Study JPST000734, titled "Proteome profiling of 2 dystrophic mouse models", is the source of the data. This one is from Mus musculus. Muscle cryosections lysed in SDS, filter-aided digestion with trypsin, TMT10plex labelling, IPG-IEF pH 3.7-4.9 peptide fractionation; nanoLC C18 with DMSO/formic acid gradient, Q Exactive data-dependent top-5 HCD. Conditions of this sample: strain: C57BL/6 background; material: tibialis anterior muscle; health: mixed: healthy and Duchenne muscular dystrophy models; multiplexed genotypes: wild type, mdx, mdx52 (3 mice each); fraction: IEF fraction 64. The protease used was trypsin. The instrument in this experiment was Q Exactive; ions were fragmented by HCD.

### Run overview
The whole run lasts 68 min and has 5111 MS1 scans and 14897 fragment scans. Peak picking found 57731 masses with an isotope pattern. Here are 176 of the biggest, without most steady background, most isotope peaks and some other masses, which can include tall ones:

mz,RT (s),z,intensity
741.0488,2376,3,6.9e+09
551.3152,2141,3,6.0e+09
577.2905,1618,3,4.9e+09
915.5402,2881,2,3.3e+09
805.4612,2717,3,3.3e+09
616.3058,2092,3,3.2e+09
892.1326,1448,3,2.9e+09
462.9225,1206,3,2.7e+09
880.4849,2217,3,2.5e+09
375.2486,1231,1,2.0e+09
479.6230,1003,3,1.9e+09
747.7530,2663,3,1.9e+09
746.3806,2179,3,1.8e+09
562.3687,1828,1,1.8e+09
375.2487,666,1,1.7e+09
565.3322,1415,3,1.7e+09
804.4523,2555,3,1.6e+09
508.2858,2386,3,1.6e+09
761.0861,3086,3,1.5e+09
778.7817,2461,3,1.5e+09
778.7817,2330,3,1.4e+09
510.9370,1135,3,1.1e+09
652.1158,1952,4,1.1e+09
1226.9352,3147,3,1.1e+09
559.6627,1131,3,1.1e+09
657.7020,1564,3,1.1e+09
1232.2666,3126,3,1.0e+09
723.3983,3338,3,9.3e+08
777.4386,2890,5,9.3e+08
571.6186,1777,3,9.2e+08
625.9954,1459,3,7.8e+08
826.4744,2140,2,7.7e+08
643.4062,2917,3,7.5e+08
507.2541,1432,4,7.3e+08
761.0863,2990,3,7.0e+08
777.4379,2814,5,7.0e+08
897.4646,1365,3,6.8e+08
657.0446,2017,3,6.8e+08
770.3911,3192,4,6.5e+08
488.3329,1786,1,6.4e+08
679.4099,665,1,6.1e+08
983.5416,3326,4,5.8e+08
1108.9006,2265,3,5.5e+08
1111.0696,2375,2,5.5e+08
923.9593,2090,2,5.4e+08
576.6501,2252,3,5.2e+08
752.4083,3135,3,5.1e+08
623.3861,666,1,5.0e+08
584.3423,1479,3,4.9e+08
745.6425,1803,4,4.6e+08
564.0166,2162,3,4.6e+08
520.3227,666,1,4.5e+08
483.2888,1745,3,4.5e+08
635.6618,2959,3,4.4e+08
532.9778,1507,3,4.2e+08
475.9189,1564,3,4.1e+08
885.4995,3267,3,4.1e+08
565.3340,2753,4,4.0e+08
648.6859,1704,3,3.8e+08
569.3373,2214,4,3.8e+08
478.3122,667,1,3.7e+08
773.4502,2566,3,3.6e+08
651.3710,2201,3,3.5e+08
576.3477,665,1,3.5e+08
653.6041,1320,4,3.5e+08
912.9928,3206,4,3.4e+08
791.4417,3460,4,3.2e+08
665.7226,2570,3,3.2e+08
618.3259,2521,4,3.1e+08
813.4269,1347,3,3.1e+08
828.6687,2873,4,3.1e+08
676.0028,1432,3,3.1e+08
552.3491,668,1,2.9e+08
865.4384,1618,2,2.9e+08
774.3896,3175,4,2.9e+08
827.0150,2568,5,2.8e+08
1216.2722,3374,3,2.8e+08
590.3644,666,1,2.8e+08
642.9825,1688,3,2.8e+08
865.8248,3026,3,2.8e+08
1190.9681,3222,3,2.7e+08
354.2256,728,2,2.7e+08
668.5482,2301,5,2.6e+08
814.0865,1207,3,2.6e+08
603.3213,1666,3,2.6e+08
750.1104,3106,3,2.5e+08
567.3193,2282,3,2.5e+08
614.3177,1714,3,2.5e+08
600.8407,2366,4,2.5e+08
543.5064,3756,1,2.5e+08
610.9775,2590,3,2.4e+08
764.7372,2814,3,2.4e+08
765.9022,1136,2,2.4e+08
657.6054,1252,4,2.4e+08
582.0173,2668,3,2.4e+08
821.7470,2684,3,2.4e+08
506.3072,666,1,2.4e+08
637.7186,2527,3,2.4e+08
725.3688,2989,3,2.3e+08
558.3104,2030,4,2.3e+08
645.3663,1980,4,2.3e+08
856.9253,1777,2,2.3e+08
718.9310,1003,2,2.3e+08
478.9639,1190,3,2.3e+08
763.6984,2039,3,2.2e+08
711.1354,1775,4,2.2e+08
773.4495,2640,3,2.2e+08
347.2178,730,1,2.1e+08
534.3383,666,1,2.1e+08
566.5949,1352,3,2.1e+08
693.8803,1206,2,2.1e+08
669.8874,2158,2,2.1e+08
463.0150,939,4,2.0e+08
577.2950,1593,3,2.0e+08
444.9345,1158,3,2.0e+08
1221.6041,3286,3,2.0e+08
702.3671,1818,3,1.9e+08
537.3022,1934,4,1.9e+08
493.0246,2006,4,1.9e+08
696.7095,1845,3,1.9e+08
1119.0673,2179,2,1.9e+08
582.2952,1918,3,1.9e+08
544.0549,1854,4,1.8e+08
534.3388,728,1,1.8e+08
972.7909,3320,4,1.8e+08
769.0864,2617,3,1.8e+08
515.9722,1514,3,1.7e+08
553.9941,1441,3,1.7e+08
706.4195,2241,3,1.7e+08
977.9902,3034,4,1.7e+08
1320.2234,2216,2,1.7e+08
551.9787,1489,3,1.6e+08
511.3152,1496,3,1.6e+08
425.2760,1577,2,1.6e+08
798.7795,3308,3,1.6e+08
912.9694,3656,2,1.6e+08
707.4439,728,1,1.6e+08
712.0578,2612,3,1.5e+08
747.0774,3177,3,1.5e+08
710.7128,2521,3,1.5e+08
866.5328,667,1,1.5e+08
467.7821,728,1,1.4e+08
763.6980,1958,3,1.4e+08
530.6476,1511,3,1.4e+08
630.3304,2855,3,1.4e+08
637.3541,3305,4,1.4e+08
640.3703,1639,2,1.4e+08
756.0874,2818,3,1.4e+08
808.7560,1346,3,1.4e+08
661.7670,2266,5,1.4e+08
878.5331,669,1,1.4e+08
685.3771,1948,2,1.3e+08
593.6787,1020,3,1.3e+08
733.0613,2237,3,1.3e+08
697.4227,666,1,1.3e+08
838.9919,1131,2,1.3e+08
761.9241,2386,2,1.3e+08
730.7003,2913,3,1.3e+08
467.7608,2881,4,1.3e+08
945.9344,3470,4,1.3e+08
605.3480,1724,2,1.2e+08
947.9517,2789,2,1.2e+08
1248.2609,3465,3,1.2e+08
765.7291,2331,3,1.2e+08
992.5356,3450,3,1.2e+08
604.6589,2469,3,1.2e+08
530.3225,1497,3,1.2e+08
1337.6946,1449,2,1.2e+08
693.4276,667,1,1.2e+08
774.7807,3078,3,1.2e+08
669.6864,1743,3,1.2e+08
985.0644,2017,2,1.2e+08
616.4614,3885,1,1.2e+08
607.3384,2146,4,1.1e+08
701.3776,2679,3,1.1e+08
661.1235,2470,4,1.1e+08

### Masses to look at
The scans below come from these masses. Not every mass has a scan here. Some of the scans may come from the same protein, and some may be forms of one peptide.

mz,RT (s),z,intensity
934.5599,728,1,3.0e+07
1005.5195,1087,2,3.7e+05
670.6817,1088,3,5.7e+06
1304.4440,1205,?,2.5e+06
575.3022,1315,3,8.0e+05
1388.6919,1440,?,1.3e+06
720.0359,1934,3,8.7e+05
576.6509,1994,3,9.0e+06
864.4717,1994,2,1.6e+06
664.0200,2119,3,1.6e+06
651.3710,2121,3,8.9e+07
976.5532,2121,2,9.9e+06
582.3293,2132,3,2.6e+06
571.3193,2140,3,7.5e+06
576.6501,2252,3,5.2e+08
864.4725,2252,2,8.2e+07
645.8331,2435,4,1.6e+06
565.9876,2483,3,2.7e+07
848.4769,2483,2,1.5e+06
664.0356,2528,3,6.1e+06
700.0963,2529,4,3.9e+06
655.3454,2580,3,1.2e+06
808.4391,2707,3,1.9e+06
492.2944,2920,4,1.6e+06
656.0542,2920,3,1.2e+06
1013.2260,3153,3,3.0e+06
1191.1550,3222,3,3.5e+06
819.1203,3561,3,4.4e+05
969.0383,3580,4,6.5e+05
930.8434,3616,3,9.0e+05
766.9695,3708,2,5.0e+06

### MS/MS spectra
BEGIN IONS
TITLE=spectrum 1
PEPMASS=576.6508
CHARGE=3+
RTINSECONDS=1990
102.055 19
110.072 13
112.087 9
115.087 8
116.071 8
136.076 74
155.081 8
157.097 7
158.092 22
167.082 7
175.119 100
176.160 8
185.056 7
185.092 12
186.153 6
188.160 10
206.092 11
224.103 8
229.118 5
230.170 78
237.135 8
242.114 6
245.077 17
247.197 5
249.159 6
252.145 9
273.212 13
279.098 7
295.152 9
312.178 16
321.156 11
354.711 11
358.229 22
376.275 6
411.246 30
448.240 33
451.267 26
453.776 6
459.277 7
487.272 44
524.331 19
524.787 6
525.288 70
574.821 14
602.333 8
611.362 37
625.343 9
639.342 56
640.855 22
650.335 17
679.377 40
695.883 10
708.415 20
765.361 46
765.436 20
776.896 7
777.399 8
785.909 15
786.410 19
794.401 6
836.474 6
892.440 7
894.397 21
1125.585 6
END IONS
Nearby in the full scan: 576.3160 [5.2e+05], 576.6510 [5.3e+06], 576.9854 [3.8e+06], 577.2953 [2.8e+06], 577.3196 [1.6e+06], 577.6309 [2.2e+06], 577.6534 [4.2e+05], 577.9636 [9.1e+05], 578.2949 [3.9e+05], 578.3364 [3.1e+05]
Best candidate: (tmt)-W(diox)K(tmt)EDVELYR
Reliability: 0.90
Peak assignments:
* 102.055 = immonium E
* 112.087 = immonium R-17
* 136.076 = immonium Y
* 158.092 = y1-17
* 175.119 = y1
* 229.118 = int. VE
* 230.170 = cleaved tag
* 245.077 = int. ED
* 321.156 = y2-17
* 448.240 = b1
* 451.267 = y3
* 525.288 = b4^2+
* 574.821 = b5^2+
* 602.333 = int. K(tmt)ED
* 639.342 = b6^2+
* 640.855 = y8^2+
* 679.377 = y5
* 695.883 = b7^2+
* 794.401 = y6

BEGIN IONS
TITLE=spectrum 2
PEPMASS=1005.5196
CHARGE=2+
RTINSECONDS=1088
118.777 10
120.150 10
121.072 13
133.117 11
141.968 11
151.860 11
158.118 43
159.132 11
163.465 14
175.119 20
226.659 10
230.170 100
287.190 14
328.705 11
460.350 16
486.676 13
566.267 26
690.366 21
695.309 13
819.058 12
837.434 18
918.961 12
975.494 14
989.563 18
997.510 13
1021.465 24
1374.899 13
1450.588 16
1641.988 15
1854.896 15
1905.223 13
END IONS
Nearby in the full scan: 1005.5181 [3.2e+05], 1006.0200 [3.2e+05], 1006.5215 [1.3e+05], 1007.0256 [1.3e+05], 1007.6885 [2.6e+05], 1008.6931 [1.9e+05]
Best candidate: (tmt)-GSEEK(tmt)PTQENNYR
Reliability: 0.90
Peak assignments:
* 175.119 = y1
* 230.170 = cleaved tag
* 287.190 = b1
* 566.267 = y4
* 695.309 = y5
* 989.563 = b5
* 1021.465 = y8

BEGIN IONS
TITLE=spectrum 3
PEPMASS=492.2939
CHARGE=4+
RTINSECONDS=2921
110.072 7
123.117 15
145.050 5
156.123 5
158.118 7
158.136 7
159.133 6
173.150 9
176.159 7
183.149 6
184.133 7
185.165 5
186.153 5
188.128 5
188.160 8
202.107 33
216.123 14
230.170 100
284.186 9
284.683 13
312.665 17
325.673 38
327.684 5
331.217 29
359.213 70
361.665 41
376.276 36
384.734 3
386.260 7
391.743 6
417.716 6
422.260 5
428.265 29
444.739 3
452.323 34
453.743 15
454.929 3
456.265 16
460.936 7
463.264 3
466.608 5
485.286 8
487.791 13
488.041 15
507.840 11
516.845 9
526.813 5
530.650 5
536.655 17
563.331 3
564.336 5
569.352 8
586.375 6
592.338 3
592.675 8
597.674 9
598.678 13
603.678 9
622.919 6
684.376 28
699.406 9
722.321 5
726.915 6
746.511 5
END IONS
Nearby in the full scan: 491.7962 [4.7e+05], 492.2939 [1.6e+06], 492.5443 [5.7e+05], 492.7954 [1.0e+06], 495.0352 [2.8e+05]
Best candidate: (tmt)-EPIDIVEGIK(tmt)K(tmt), carrying a calcium ion in place of two protons (+37.947 Da) at an undetermined site
Reliability: 0.90
Peak assignments:
* 230.170 = cleaved tag
* 331.217 = a1
* 359.213 = b1
* 376.276 = y1
* 428.265 = a2
* 452.323 = y4^2+
* 456.265 = b2
* 466.608 = y8^3+
* 487.791 = p-18^4+
* 488.041 = p-17^4+
* 507.840 = y5-18^2+
* 516.845 = y5^2+
* 536.655 = y10^3+
* 569.352 = b3
* 622.919 = y7^2+
* 699.406 = y8^2+
* 722.321 = b4

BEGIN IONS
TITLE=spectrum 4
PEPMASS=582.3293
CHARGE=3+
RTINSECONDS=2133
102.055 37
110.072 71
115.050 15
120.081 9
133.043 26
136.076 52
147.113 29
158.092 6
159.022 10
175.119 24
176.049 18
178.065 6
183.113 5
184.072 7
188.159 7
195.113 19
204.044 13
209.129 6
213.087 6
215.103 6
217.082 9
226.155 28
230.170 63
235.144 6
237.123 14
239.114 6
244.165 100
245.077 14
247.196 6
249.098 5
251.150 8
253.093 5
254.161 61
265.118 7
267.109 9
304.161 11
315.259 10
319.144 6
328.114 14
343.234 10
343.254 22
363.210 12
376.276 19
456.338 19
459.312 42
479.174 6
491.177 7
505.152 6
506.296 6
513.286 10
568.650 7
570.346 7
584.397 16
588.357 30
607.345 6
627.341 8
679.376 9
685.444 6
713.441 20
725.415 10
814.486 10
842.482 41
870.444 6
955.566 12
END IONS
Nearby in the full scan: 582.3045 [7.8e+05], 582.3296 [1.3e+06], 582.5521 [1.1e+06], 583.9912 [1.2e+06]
Best candidate: (tmt)-LLQEEIHEM(ox)K(tmt) picked at isotope +1
Reliability: 0.95
Peak assignments:
* 102.055 = immonium E
* 110.072 = immonium H
* 230.170 = cleaved tag
* 315.259 = a1
* 343.254 = b1
* 376.276 = y1
* 456.338 = b2
* 459.312 = y2-64
* 584.397 = b3
* 588.357 = y3-64
* 685.444 = a4
* 713.441 = b4
* 725.415 = y4-64
* 814.486 = a5
* 842.482 = b5
* 955.566 = b6

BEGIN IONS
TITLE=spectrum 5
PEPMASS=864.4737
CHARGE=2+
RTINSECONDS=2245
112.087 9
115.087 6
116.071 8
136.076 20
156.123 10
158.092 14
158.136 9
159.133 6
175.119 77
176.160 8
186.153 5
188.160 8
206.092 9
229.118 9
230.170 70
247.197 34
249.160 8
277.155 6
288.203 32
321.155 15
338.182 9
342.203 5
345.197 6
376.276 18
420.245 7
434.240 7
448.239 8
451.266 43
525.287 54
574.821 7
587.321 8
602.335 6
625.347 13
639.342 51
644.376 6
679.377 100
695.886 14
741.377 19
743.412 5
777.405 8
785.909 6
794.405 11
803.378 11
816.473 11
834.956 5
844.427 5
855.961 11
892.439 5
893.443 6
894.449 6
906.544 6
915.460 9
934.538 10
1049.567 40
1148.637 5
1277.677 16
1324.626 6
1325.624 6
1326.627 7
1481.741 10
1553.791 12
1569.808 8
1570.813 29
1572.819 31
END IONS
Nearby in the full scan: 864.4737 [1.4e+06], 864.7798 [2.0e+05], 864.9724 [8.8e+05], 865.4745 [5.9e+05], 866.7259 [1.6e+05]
The same neutral mass as scan 1, in a different charge state, but 4 min later. Recurring here: that scan's b4^2+, b5^2+, b6^2+, b7^2+, y1, y3, y5 and y6.
Best candidate: (tmt)-W(diox)K(tmt)EDVELYR
Reliability: 0.90
Peak assignments:
* 112.087 = immonium R-17
* 136.076 = immonium Y
* 158.092 = y1-17
* 175.119 = y1
* 229.118 = int. VE
* 230.170 = cleaved tag
* 249.160 = int. LY-28
* 277.155 = int. LY
* 321.155 = y2-17
* 338.182 = y2
* 342.203 = int. VEL
* 420.245 = a1
* 434.240 = y3-17
* 448.239 = b1
* 451.266 = y3
* 525.287 = b4^2+
* 574.821 = b5^2+
* 602.335 = int. K(tmt)ED
* 639.342 = b6^2+
* 679.377 = y5
* 695.886 = b7^2+
* 794.405 = y6
* 855.961 = p-17^2+
* 906.544 = a3
* 934.538 = b3
* 1049.567 = b4
* 1148.637 = b5
* 1277.677 = b6

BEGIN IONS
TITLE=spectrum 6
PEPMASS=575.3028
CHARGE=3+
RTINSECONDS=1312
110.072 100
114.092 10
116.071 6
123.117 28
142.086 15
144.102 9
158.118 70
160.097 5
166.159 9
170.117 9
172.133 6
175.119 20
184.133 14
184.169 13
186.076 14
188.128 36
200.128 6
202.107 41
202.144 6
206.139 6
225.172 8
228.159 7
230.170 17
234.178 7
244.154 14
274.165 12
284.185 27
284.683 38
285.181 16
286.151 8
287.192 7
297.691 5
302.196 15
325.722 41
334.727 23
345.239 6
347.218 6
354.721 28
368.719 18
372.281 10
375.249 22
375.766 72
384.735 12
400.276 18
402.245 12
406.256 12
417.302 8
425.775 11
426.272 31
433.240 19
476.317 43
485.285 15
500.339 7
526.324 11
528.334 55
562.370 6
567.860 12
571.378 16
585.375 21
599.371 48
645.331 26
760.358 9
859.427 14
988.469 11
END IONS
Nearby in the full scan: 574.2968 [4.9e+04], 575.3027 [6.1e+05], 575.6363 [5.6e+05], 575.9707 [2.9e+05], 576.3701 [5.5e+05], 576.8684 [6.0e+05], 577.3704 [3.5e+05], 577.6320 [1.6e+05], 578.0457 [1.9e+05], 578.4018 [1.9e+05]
Best candidate: (tmt)-GIQAHEVDNEVQR
Reliability: 0.99
Peak assignments:
* 110.072 = immonium H
* 175.119 = y1
* 230.170 = cleaved tag
* 286.151 = y2-17
* 287.192 = b1
* 368.719 = b5^2+
* 372.281 = a2
* 400.276 = b2
* 402.245 = y3
* 433.240 = b6^2+
* 500.339 = a3
* 528.334 = b3
* 571.378 = a4
* 599.371 = b4
* 645.331 = y5
* 760.358 = y6
* 859.427 = y7
* 988.469 = y8

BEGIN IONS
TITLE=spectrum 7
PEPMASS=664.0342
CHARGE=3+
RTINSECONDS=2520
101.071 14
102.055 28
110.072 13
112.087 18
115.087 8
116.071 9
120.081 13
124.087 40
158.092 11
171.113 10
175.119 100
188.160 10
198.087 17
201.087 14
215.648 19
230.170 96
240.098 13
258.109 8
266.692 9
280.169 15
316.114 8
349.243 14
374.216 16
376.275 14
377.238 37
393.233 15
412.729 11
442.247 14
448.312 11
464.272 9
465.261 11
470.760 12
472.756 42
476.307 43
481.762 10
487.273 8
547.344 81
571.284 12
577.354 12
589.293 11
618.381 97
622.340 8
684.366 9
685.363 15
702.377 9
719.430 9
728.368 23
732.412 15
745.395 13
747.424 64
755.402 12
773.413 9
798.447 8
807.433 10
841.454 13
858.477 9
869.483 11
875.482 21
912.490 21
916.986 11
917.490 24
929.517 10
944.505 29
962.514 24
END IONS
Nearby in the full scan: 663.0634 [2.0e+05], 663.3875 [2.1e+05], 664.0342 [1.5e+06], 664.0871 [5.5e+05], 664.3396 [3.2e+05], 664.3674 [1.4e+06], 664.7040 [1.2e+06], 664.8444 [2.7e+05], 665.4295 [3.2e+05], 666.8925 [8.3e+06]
Best candidate: (tmt)-FVAAEQSVALGEEVRR
Reliability: 0.99
Peak assignments:
* 101.071 = immonium Q
* 102.055 = immonium E
* 112.087 = immonium R-17
* 120.081 = immonium F
* 158.092 = y1-17
* 171.113 = int. VA
* 175.119 = y1
* 201.087 = int. AE
* 215.648 = y3^2+
* 230.170 = cleaved tag
* 240.098 = int. EQ-18
* 258.109 = int. EQ
* 280.169 = y4^2+
* 316.114 = int. GEE
* 349.243 = a1
* 377.238 = b1
* 448.312 = a2
* 465.261 = y8^2+
* 476.307 = b2
* 547.344 = b3
* 618.381 = b4
* 622.340 = y11^2+
* 719.430 = a5
* 728.368 = y6-17
* 745.395 = y6
* 747.424 = b5
* 807.433 = y15^2+
* 841.454 = y7-17
* 858.477 = y7
* 875.482 = b6
* 912.490 = y8-17
* 929.517 = y8
* 944.505 = b7-18
* 962.514 = b7

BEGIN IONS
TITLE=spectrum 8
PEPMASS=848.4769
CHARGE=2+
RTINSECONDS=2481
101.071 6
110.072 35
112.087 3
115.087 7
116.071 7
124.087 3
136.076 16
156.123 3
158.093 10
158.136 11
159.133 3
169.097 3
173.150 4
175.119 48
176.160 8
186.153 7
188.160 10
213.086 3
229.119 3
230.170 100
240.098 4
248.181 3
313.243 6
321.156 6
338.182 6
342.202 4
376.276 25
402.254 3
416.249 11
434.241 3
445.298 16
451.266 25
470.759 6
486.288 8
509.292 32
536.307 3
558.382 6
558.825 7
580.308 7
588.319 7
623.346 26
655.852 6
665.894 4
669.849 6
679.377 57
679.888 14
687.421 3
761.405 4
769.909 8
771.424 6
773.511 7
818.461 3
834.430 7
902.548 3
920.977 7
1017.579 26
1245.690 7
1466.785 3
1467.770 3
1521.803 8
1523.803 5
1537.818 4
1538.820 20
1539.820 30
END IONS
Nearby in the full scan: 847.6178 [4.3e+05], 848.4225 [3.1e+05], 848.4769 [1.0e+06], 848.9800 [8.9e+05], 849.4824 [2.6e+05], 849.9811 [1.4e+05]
Relative to scan 1, the neutral mass is about 31.99 Da lighter. Recurring here: scan 1's y1, y3 and y5. Shifted by that mass, divided by the ion's charge: that scan's b1 to 416.249, b4^2+ to 509.292, b5^2+ to 558.825, b6^2+ to 623.346, b7^2+ to 679.888.
Best candidate: (tmt)-WK(tmt)EDVELYR
Reliability: 0.99
Peak assignments:
* 112.087 = immonium R-17
* 136.076 = immonium Y
* 158.093 = y1-17
* 175.119 = y1
* 229.119 = int. VE
* 230.170 = cleaved tag
* 321.156 = y2-17
* 338.182 = y2
* 342.202 = int. VEL
* 416.249 = b1
* 434.241 = y3-17
* 451.266 = y3
* 509.292 = b4^2+
* 558.825 = b5^2+
* 580.308 = y4
* 623.346 = b6^2+
* 679.377 = y5
* 679.888 = b7^2+
* 773.511 = b2
* 902.548 = b3
* 1017.579 = b4
* 1245.690 = b6

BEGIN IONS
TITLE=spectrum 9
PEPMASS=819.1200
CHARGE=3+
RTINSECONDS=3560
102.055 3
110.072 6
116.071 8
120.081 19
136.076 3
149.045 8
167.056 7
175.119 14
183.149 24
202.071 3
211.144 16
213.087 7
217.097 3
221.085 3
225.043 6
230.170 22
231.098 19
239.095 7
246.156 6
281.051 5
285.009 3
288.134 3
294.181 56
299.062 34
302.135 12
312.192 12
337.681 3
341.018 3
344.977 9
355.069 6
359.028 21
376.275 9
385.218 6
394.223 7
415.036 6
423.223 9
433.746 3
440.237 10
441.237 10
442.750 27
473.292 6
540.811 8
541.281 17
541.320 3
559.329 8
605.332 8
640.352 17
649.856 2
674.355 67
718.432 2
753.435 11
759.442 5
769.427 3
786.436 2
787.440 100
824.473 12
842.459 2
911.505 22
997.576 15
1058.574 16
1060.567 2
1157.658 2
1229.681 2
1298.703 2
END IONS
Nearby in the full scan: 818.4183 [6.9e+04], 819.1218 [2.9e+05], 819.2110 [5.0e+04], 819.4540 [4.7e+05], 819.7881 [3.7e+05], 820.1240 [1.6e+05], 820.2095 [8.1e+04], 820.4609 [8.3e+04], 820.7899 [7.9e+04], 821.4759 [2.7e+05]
Best candidate: (tmt)-TK(succ)DLPITEAVFSALVTGHAR
Reliability: 0.90
Peak assignments:
* 102.055 = immonium E
* 110.072 = immonium H
* 120.081 = immonium F
* 175.119 = y1
* 183.149 = int. LP-28
* 211.144 = int. LP
* 213.087 = int. TE-18
* 230.170 = cleaved tag
* 231.098 = int. TE
* 246.156 = y2
* 294.181 = int. PIT-18
* 302.135 = int. TEA
* 312.192 = int. PIT
* 337.681 = b3^2+
* 385.218 = b4-18^2+
* 394.223 = b4^2+
* 433.746 = b5-18^2+
* 440.237 = y4
* 441.237 = int. PITE
* 442.750 = b5^2+
* 540.811 = b7-18^2+
* 541.281 = y5
* 541.320 = b2-18
* 559.329 = b2
* 605.332 = b8-18^2+
* 640.352 = y6
* 649.856 = b9^2+
* 674.355 = b3
* 753.435 = y7
* 759.442 = a4
* 769.427 = b4-18
* 786.436 = y15^2+
* 787.440 = b4
* 824.473 = y8
* 911.505 = y9
* 997.576 = b6
* 1058.574 = y10
* 1298.703 = b9

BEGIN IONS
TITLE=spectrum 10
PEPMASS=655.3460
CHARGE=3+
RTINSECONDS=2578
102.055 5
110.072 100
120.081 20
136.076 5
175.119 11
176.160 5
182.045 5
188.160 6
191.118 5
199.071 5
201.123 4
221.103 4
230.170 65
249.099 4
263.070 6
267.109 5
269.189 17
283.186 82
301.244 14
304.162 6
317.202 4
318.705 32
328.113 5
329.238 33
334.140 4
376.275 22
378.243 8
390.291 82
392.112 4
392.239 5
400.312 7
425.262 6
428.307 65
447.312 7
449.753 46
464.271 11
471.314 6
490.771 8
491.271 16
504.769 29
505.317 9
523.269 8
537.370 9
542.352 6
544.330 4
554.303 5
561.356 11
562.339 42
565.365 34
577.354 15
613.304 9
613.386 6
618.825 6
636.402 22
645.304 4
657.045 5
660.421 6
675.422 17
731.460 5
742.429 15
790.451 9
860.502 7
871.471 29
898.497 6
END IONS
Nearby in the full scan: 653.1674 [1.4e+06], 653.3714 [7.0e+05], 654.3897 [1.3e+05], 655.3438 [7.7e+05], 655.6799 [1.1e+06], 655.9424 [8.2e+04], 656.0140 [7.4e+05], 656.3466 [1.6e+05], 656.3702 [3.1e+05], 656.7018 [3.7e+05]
Best candidate: not identified

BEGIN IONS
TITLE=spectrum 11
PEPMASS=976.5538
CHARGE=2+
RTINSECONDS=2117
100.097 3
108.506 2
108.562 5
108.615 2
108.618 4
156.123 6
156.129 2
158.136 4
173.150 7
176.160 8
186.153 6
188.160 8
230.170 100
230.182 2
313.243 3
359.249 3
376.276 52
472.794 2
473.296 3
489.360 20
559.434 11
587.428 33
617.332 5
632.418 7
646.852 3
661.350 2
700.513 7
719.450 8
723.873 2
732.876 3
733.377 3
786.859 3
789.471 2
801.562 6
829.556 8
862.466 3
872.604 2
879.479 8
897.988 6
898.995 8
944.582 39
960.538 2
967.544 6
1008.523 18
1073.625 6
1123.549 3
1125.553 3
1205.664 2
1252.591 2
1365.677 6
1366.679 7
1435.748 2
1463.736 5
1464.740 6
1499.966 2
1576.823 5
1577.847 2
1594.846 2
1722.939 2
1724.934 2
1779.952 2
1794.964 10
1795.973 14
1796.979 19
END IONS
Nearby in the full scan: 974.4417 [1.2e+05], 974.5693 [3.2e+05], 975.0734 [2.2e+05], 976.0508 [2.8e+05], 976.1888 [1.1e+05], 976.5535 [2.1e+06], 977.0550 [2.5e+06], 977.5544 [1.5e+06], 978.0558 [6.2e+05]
Best candidate: (tmt)-K(tmt)LEDEC(cam)TELK(tmt)
Reliability: 0.99
Peak assignments:
* 230.170 = cleaved tag
* 359.249 = y1-17
* 376.276 = y1
* 489.360 = y2
* 559.434 = a1
* 587.428 = b1
* 617.332 = b6^2+
* 700.513 = b2
* 719.450 = y4
* 801.562 = a3
* 829.556 = b3
* 879.479 = y5
* 944.582 = b4
* 967.544 = p-18^2+
* 1008.523 = y6
* 1073.625 = b5
* 1123.549 = y7
* 1252.591 = y8
* 1365.677 = y9
* 1366.679 = y9 13C
* 1435.748 = a8
* 1463.736 = b8
* 1464.740 = b8 13C
* 1576.823 = b9

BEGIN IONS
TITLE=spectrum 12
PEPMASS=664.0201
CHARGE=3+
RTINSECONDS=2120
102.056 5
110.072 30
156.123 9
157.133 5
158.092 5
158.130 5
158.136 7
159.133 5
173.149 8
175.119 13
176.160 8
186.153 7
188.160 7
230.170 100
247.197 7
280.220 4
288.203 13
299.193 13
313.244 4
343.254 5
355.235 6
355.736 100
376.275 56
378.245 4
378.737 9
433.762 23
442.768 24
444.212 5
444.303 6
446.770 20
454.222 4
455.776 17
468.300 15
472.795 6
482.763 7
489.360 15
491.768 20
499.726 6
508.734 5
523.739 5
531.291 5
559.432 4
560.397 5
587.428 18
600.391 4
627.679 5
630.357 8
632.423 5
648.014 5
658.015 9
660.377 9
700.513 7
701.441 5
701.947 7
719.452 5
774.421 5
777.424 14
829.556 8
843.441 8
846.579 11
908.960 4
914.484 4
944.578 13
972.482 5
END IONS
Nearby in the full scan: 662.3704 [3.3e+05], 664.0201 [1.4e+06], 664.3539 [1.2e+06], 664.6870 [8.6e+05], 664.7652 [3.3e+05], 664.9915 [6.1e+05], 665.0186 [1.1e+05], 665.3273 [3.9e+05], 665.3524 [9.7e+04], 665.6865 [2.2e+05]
Against scan 11, this peptide measures about 37.95 Da heavier. The peaks in common include scan 11's b1, b2, b3, b4, y1 and y2.
Best candidate: (tmt)-K(tmt)LEDEC(cam)TELK(tmt) plus a calcium ion in place of two protons (+37.947 Da), site not determined
Reliability: 0.90
Peak assignments:
* 102.056 = immonium E
* 230.170 = cleaved tag
* 376.275 = y1
* 472.795 = b4^2+
* 489.360 = y2
* 523.739 = y6^2+
* 559.432 = a1
* 587.428 = b1
* 658.015 = p-18^3+
* 700.513 = b2
* 829.556 = b3
* 944.578 = b4

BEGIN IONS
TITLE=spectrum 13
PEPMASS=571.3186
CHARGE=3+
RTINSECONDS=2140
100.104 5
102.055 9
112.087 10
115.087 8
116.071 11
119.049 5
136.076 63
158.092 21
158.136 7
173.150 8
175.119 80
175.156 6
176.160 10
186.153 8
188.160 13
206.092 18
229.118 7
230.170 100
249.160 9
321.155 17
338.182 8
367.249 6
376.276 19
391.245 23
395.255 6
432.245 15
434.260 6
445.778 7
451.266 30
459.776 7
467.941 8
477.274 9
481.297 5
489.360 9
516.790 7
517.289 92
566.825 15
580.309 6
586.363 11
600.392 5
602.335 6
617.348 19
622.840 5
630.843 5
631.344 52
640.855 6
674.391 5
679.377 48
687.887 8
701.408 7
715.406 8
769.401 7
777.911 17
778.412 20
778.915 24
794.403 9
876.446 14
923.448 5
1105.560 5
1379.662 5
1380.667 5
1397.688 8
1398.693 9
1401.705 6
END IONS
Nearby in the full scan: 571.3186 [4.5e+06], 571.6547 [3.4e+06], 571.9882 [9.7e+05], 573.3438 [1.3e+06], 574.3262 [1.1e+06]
Against scan 8, this peptide measures about 15.99 Da heavier. Recurring here: that scan's y1, y2, y3, y4 and y5. Shifted by that mass, divided by the ion's charge: scan 8's b1 to 432.245, b4^2+ to 517.289, b5^2+ to 566.825, b6^2+ to 631.344, b7^2+ to 687.887.
Best candidate: (tmt)-W(ox)K(tmt)EDVELYR
Reliability: 0.90
Peak assignments:
* 102.055 = immonium E
* 112.087 = immonium R-17
* 136.076 = immonium Y
* 158.092 = y1-17
* 175.119 = y1
* 229.118 = int. VE
* 230.170 = cleaved tag
* 321.155 = y2-17
* 338.182 = y2
* 395.255 = b2^2+
* 432.245 = b1
* 451.266 = y3
* 459.776 = b3^2+
* 517.289 = b4^2+
* 566.825 = b5^2+
* 580.309 = y4
* 602.335 = int. K(tmt)ED
* 631.344 = b6^2+
* 640.855 = y8^2+
* 679.377 = y5
* 687.887 = b7^2+
* 794.403 = y6
* 923.448 = y7

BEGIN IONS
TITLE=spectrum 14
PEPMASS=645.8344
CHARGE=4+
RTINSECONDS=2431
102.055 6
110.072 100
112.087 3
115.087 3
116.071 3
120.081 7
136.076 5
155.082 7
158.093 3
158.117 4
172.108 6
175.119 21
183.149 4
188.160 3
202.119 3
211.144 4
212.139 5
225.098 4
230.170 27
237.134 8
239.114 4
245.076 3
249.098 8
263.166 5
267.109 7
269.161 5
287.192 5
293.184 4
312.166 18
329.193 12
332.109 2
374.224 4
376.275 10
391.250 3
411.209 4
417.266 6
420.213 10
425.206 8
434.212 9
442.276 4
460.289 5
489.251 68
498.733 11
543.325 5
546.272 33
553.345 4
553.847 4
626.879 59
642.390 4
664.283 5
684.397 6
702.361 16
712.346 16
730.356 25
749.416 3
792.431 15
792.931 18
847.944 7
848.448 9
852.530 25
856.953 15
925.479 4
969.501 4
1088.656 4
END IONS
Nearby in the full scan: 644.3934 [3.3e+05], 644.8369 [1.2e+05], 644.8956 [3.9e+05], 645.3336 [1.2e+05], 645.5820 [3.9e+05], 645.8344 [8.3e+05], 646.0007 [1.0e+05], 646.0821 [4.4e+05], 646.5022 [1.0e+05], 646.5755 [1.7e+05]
Best candidate: (tmt)-GSDGPSHESEDFPRPLVTLPGR picked at isotope +1
Reliability: 0.99
Peak assignments:
* 102.055 = immonium E
* 110.072 = immonium H
* 112.087 = immonium R-17
* 120.081 = immonium F
* 155.082 = int. GP
* 158.093 = y1-17
* 175.119 = y1
* 183.149 = int. PL-28
* 211.144 = int. PL
* 225.098 = int. SH
* 230.170 = cleaved tag
* 239.114 = int. HE-28
* 245.076 = int. ED
* 249.098 = int. HE-18
* 267.109 = int. HE
* 287.192 = b1
* 312.166 = y3-17
* 329.193 = y3
* 332.109 = int. SED
* 374.224 = b2
* 425.206 = b7-18^2+
* 434.212 = b7^2+
* 442.276 = y4
* 489.251 = b3
* 498.733 = b8^2+
* 543.325 = y5
* 546.272 = b4
* 553.345 = y10^2+
* 553.847 = y10^2+ 13C
* 626.879 = y11^2+
* 642.390 = y6
* 664.283 = b11^2+
* 684.397 = y12^2+
* 702.361 = a6
* 712.346 = b6-18
* 730.356 = b6
* 792.431 = y14^2+
* 792.931 = y14^2+ 13C
* 847.944 = y15-18^2+
* 848.448 = y15-18^2+ 13C
* 852.530 = y8
* 856.953 = y15^2+
* 925.479 = y16^2+
* 1088.656 = y10-17

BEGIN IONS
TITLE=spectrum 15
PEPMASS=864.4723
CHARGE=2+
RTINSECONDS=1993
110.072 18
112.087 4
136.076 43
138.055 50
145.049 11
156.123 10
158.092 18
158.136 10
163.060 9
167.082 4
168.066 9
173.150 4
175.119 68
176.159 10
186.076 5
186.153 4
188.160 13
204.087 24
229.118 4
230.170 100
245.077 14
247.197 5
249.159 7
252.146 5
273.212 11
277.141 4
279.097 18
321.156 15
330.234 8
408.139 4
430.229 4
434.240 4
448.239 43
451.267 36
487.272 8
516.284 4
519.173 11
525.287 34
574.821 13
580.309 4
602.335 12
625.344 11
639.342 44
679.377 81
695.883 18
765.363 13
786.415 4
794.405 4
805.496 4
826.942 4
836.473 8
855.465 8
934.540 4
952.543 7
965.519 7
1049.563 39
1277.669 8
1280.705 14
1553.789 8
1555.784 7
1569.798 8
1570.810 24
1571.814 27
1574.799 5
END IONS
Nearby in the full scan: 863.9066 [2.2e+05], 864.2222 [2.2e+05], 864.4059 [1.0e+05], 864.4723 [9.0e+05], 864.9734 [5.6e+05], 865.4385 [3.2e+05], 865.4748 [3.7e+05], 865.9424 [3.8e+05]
The same neutral mass as scan 1, in a different charge state and at about the same time. Recurring here: that scan's b4^2+, b5^2+, b6^2+, b7^2+, y1, y3, y5 and y6.
Best candidate: (tmt)-W(diox)K(tmt)EDVELYR
Reliability: 0.90
Peak assignments:
* 112.087 = immonium R-17
* 136.076 = immonium Y
* 158.092 = y1-17
* 175.119 = y1
* 229.118 = int. VE
* 230.170 = cleaved tag
* 245.077 = int. ED
* 321.156 = y2-17
* 434.240 = y3-17
* 448.239 = b1
* 451.267 = y3
* 516.284 = b4-18^2+
* 525.287 = b4^2+
* 574.821 = b5^2+
* 580.309 = y4
* 602.335 = int. K(tmt)ED
* 639.342 = b6^2+
* 679.377 = y5
* 695.883 = b7^2+
* 794.405 = y6
* 805.496 = b2
* 855.465 = p-18^2+
* 934.540 = b3
* 1049.563 = b4
* 1277.669 = b6
* 1280.705 = y8

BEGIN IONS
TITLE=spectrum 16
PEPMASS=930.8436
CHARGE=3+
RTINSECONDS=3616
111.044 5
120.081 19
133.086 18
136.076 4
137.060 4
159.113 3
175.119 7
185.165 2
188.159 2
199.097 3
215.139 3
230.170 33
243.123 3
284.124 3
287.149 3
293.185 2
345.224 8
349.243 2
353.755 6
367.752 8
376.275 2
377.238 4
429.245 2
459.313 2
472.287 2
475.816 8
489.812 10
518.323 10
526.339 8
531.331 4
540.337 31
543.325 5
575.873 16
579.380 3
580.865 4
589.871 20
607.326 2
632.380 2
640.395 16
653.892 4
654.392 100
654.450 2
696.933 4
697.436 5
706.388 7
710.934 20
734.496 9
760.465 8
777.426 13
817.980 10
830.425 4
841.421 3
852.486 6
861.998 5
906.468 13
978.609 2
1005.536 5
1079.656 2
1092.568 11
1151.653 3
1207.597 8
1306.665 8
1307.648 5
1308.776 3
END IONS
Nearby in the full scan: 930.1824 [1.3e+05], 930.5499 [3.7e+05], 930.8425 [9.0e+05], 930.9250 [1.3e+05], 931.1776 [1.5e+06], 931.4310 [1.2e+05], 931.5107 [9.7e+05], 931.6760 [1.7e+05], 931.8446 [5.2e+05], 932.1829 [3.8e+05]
Best candidate: (tmt)-FK(tmt)PFTVEIVDSVEAYATM(ox)LR
Reliability: 0.99
Peak assignments:
* 120.081 = immonium F
* 136.076 = immonium Y
* 175.119 = y1
* 230.170 = cleaved tag
* 349.243 = a1
* 367.752 = b2^2+
* 377.238 = b1
* 472.287 = y4-64
* 489.812 = b4^2+
* 531.331 = b5-18^2+
* 540.337 = b5^2+
* 543.325 = y5-64
* 580.865 = b6-18^2+
* 589.871 = b6^2+
* 607.326 = y5
* 654.392 = b7^2+
* 706.388 = y6-64
* 710.934 = b8^2+
* 734.496 = b2
* 760.465 = b9^2+
* 777.426 = y7-64
* 817.980 = b10^2+
* 841.421 = y7
* 852.486 = b11-18^2+
* 906.468 = y8-64
* 978.609 = b4
* 1005.536 = y9-64
* 1079.656 = b5
* 1092.568 = y10-64
* 1207.597 = y11-64
* 1306.665 = y12-64

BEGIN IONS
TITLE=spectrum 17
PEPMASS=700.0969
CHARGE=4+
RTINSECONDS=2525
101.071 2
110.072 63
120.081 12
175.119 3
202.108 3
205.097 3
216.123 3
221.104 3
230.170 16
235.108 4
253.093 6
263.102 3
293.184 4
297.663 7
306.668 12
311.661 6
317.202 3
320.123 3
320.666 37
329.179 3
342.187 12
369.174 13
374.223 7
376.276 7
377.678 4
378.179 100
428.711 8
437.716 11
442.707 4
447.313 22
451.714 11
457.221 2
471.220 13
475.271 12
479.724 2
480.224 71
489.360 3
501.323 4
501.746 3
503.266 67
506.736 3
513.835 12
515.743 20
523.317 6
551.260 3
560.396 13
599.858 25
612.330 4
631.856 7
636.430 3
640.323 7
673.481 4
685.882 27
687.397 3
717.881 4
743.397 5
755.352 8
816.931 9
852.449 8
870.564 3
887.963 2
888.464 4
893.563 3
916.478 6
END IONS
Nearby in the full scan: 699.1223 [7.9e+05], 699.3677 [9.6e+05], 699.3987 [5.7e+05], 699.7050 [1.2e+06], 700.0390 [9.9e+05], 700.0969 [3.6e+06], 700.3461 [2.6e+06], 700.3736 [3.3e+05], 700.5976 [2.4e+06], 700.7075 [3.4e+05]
Best candidate: unknown

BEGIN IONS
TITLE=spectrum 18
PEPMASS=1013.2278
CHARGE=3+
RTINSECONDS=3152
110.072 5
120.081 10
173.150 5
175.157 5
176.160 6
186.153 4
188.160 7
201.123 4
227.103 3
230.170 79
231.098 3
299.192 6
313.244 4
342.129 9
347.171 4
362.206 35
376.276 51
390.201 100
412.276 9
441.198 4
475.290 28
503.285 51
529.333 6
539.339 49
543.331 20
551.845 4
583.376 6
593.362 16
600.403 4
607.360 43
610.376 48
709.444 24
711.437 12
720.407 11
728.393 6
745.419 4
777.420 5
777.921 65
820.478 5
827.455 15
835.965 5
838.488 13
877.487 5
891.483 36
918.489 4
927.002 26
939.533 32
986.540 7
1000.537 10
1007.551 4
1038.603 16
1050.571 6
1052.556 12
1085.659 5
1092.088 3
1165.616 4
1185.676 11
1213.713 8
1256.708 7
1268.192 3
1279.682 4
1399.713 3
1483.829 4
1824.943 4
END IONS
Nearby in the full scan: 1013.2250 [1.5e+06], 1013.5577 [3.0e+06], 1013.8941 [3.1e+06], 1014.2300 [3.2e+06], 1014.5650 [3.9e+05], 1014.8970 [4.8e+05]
Best candidate: (tmt)-C(cam)IPQK(tmt)QPEDVQAFVTEVAYK(tmt)
Reliability: 0.99
Peak assignments:
* 120.081 = immonium F
* 201.123 = int. VT
* 227.103 = int. PE
* 230.170 = cleaved tag
* 231.098 = int. TE
* 342.129 = int. PED
* 347.171 = int. QAF
* 362.206 = a1
* 376.276 = y1
* 390.201 = b1
* 441.198 = int. PEDV
* 475.290 = a2
* 503.285 = b2
* 539.339 = y2
* 543.331 = b5^2+
* 583.376 = int. PQK(tmt)
* 607.360 = b6^2+
* 610.376 = y3
* 709.444 = y4
* 711.437 = int. PQK(tmt)Q
* 720.407 = b8^2+
* 728.393 = b4
* 777.921 = b9^2+
* 820.478 = y5-18
* 827.455 = b10^2+
* 838.488 = y5
* 891.483 = b11^2+
* 918.489 = b12-17^2+
* 927.002 = b12^2+
* 939.533 = y6
* 1000.537 = b13^2+
* 1007.551 = p-17^3+
* 1038.603 = y7
* 1085.659 = b5
* 1092.088 = b15-17^2+
* 1185.676 = y8
* 1213.713 = b6
* 1256.708 = y9
* 1268.192 = y18^2+
* 1483.829 = y11
* 1824.943 = y14

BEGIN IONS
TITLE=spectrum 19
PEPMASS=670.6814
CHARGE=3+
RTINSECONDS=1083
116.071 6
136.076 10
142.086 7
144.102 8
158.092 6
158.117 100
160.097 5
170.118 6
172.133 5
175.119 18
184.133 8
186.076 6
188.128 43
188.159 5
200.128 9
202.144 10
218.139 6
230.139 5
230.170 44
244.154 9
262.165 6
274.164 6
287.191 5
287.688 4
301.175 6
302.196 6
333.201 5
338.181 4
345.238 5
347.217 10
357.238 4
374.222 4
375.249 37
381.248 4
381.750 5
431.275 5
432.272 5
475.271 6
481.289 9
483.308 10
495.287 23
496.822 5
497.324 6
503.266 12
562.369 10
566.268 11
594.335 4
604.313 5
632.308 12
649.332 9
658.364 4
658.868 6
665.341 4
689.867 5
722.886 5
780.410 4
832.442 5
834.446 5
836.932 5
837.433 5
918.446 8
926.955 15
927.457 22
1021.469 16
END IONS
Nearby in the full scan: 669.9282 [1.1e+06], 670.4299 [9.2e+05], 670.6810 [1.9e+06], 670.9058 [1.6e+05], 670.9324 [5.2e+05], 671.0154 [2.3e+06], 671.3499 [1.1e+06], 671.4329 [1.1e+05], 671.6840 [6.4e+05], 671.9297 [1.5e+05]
Same neutral mass as scan 2, in a different charge state and at about the same time. Recurring here: scan 2's b1, y1, y4 and y8.
Best candidate: (tmt)-GSEEK(tmt)PTQENNYR
Reliability: 0.99
Peak assignments:
* 136.076 = immonium Y
* 158.092 = y1-17
* 175.119 = y1
* 230.170 = cleaved tag
* 287.191 = b1
* 338.181 = y2
* 374.222 = b2
* 475.271 = a3
* 495.287 = b5^2+
* 503.266 = b3
* 566.268 = y4
* 594.335 = b7^2+
* 604.313 = a4
* 632.308 = b4
* 658.364 = b8^2+
* 658.868 = b8^2+ 13C
* 689.867 = y9^2+
* 722.886 = b9^2+
* 836.932 = b11^2+
* 837.433 = b11^2+ 13C
* 1021.469 = y8

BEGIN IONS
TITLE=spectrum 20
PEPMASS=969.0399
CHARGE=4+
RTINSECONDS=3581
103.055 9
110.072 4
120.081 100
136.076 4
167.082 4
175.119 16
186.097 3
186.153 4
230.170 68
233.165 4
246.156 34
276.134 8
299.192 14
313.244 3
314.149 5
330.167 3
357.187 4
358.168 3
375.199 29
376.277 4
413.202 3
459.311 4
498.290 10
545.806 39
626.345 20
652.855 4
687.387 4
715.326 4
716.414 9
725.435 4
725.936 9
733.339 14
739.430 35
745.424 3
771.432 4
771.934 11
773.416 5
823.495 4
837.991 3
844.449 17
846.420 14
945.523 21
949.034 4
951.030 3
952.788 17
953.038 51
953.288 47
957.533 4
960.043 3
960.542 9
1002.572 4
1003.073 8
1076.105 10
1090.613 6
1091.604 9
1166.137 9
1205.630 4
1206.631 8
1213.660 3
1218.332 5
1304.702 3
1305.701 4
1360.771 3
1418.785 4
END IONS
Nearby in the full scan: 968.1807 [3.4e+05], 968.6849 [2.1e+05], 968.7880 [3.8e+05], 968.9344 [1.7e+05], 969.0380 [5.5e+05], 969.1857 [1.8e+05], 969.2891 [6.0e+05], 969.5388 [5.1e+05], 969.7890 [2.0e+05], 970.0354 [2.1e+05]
Best candidate: (tmt)-M(ox)ANQFALYK(tmt)PVTDLFLQLVDSGK(tmt)VDEAR picked at isotope +1
Reliability: 0.90
Peak assignments:
* 120.081 = immonium F
* 136.076 = immonium Y
* 175.119 = y1
* 230.170 = cleaved tag
* 246.156 = y2
* 330.167 = int. TDL
* 357.187 = y3-18
* 358.168 = y3-17
* 375.199 = y3
* 413.202 = int. PVTD
* 498.290 = b3-64
* 545.806 = y8^2+
* 626.345 = b4-64
* 652.855 = y10^2+
* 771.432 = b9^2+
* 771.934 = b9^2+ 13C
* 773.416 = b5-64
* 844.449 = b6-64
* 951.030 = y15-18^2+
* 952.788 = p-64^4+
* 953.038 = p-64^4+ 13C
* 953.288 = p-64^4+ 13C2
* 957.533 = b7-64
* 960.043 = y15^2+
* 960.542 = y15^2+ 13C
* 1090.613 = y8
* 1166.137 = y19^2+
* 1205.630 = y9
* 1206.631 = y9 13C
* 1304.702 = y10
* 1305.701 = y10 13C

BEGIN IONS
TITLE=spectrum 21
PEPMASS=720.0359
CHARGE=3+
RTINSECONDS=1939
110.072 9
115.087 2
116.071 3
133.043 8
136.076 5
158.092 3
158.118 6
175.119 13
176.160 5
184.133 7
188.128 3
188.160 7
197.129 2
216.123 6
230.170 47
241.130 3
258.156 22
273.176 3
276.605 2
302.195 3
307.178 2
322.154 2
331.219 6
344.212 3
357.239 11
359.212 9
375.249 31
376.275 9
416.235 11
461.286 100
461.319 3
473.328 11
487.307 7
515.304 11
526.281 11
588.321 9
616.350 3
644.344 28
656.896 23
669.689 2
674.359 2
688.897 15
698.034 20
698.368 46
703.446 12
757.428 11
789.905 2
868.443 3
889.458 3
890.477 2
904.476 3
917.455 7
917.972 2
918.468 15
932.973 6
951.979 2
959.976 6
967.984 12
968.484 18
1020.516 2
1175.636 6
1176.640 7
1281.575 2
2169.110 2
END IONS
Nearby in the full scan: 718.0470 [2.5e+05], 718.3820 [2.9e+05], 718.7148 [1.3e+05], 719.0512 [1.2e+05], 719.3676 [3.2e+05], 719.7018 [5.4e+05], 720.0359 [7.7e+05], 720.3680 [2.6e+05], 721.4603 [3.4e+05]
Best candidate: (tmt)-EGVELC(cam)PGNK(tmt)YEM(ox)R picked at isotope +2
Reliability: 0.98
Peak assignments:
* 133.043 = immonium C(cam)
* 136.076 = immonium Y
* 158.092 = y1-17
* 175.119 = y1
* 230.170 = cleaved tag
* 258.156 = y2-64
* 322.154 = y2
* 331.219 = a1
* 359.212 = b1
* 416.235 = b2
* 487.307 = a3
* 515.304 = b3
* 616.350 = a4
* 644.344 = b4
* 698.034 = p-64^3+
* 698.368 = p-64^3+ 13C
* 757.428 = b5
* 889.458 = a6
* 917.455 = b6
* 917.972 = b12^2+
* 918.468 = b12^2+ 13C
* 1175.636 = y8-64
* 1176.640 = y8-64 13C

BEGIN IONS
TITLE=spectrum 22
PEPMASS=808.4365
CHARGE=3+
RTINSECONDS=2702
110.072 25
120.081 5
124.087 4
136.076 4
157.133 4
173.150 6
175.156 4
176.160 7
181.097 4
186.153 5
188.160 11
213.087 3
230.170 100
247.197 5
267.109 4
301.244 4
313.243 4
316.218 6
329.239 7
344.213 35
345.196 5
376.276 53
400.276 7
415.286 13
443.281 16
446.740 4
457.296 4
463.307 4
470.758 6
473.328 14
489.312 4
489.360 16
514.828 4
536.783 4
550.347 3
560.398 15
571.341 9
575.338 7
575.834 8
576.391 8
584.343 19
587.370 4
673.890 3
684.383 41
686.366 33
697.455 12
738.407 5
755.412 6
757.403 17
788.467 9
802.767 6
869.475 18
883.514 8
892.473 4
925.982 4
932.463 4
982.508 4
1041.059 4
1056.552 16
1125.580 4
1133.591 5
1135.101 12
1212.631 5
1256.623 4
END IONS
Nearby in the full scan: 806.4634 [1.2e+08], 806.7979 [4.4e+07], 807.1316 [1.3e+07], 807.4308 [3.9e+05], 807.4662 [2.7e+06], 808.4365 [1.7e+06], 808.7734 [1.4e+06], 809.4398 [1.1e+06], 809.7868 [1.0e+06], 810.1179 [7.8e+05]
Best candidate: (tmt)-NVQDAIADAEQRGEHALK(tmt)
Reliability: 0.99
Peak assignments:
* 110.072 = immonium H
* 230.170 = cleaved tag
* 267.109 = int. EH
* 316.218 = a1
* 344.213 = b1
* 376.276 = y1
* 415.286 = a2
* 443.281 = b2
* 489.360 = y2
* 560.398 = y3
* 571.341 = b3
* 575.338 = y8-18^2+
* 575.834 = y8-17^2+
* 584.343 = y8^2+
* 684.383 = y10^2+
* 686.366 = b4
* 697.455 = y4
* 757.403 = b5
* 802.767 = p-17^3+
* 869.475 = y14^2+
* 883.514 = y6
* 932.463 = b15^2+
* 982.508 = y16-17^2+
* 1056.552 = b8
* 1256.623 = b10

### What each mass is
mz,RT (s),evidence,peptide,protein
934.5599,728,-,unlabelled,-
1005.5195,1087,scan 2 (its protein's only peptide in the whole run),(tmt)-GSEEK(tmt)PTQENNYR,Slc20a2 (rests on one peptide)
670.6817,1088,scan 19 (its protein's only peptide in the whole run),(tmt)-GSEEK(tmt)PTQENNYR,Slc20a2 (rests on one peptide)
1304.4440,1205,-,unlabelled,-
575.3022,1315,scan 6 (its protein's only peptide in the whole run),(tmt)-GIQAHEVDNEVQR,Abca8a (rests on one peptide)
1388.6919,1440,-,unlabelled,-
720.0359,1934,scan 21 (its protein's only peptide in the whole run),(tmt)-EGVELC(cam)PGNK(tmt)YEM(ox)R picked at isotope +2,MKIAA0657 protein (Q80TU8) (rests on one peptide)
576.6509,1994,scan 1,(tmt)-W(diox)K(tmt)EDVELYR,Apoa1
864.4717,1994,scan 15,(tmt)-W(diox)K(tmt)EDVELYR,Apoa1
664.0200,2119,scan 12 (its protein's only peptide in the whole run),"(tmt)-K(tmt)LEDEC(cam)TELK(tmt) and a calcium ion in place of two protons (+37.947 Da), position not fixed by the fragments",Myh7b (rests on one peptide)
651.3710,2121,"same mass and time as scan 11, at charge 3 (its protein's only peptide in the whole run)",(tmt)-K(tmt)LEDEC(cam)TELK(tmt),Myh7b (rests on one peptide)
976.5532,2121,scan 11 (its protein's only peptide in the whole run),(tmt)-K(tmt)LEDEC(cam)TELK(tmt),Myh7b (rests on one peptide)
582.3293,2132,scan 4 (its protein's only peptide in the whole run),(tmt)-LLQEEIHEM(ox)K(tmt) picked at isotope +1,Ikbip (rests on one peptide)
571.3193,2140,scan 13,(tmt)-W(ox)K(tmt)EDVELYR,Apoa1
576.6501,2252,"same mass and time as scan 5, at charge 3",(tmt)-W(diox)K(tmt)EDVELYR,Apoa1
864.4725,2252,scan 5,(tmt)-W(diox)K(tmt)EDVELYR,Apoa1
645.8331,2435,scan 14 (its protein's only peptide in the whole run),(tmt)-GSDGPSHESEDFPRPLVTLPGR picked at isotope +1,Sf1 (rests on one peptide)
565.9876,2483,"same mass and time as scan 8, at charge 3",(tmt)-WK(tmt)EDVELYR,Apoa1
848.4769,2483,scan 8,(tmt)-WK(tmt)EDVELYR,Apoa1
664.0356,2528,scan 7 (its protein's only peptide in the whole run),(tmt)-FVAAEQSVALGEEVRR,Hspa12b (rests on one peptide)
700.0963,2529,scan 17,unlabelled,-
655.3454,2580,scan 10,unlabelled,-
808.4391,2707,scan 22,(tmt)-NVQDAIADAEQRGEHALK(tmt),"KRT2 of Homo sapiens (or a close relative), a contaminant"
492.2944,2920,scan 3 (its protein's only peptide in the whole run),"(tmt)-EPIDIVEGIK(tmt)K(tmt) and a calcium ion in place of two protons (+37.947 Da), position not fixed by the fragments",Sucla2 (rests on one peptide)
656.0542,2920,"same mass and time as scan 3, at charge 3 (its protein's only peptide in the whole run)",(tmt)-EPIDIVEGIK(tmt)K(tmt) + a calcium ion in place of two protons (+37.947 Da) (site open),Sucla2 (rests on one peptide)
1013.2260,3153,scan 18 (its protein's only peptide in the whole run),(tmt)-C(cam)IPQK(tmt)QPEDVQAFVTEVAYK(tmt),Gnpat (rests on one peptide)
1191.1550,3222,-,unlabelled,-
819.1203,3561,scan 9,(tmt)-TK(succ)DLPITEAVFSALVTGHAR,Lrpprc
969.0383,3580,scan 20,(tmt)-M(ox)ANQFALYK(tmt)PVTDLFLQLVDSGK(tmt)VDEAR picked at isotope +1,Lrpprc
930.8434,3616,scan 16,(tmt)-FK(tmt)PFTVEIVDSVEAYATM(ox)LR,Pgm1
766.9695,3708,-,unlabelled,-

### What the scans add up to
- Scans 9 and 20: 2 peptides of Leucine-rich PPR motif-containing protein, mitochondrial (Lrpprc, Q6PB66). These scans cover residues 224-243 and 1242-1269 of its 1392 residues.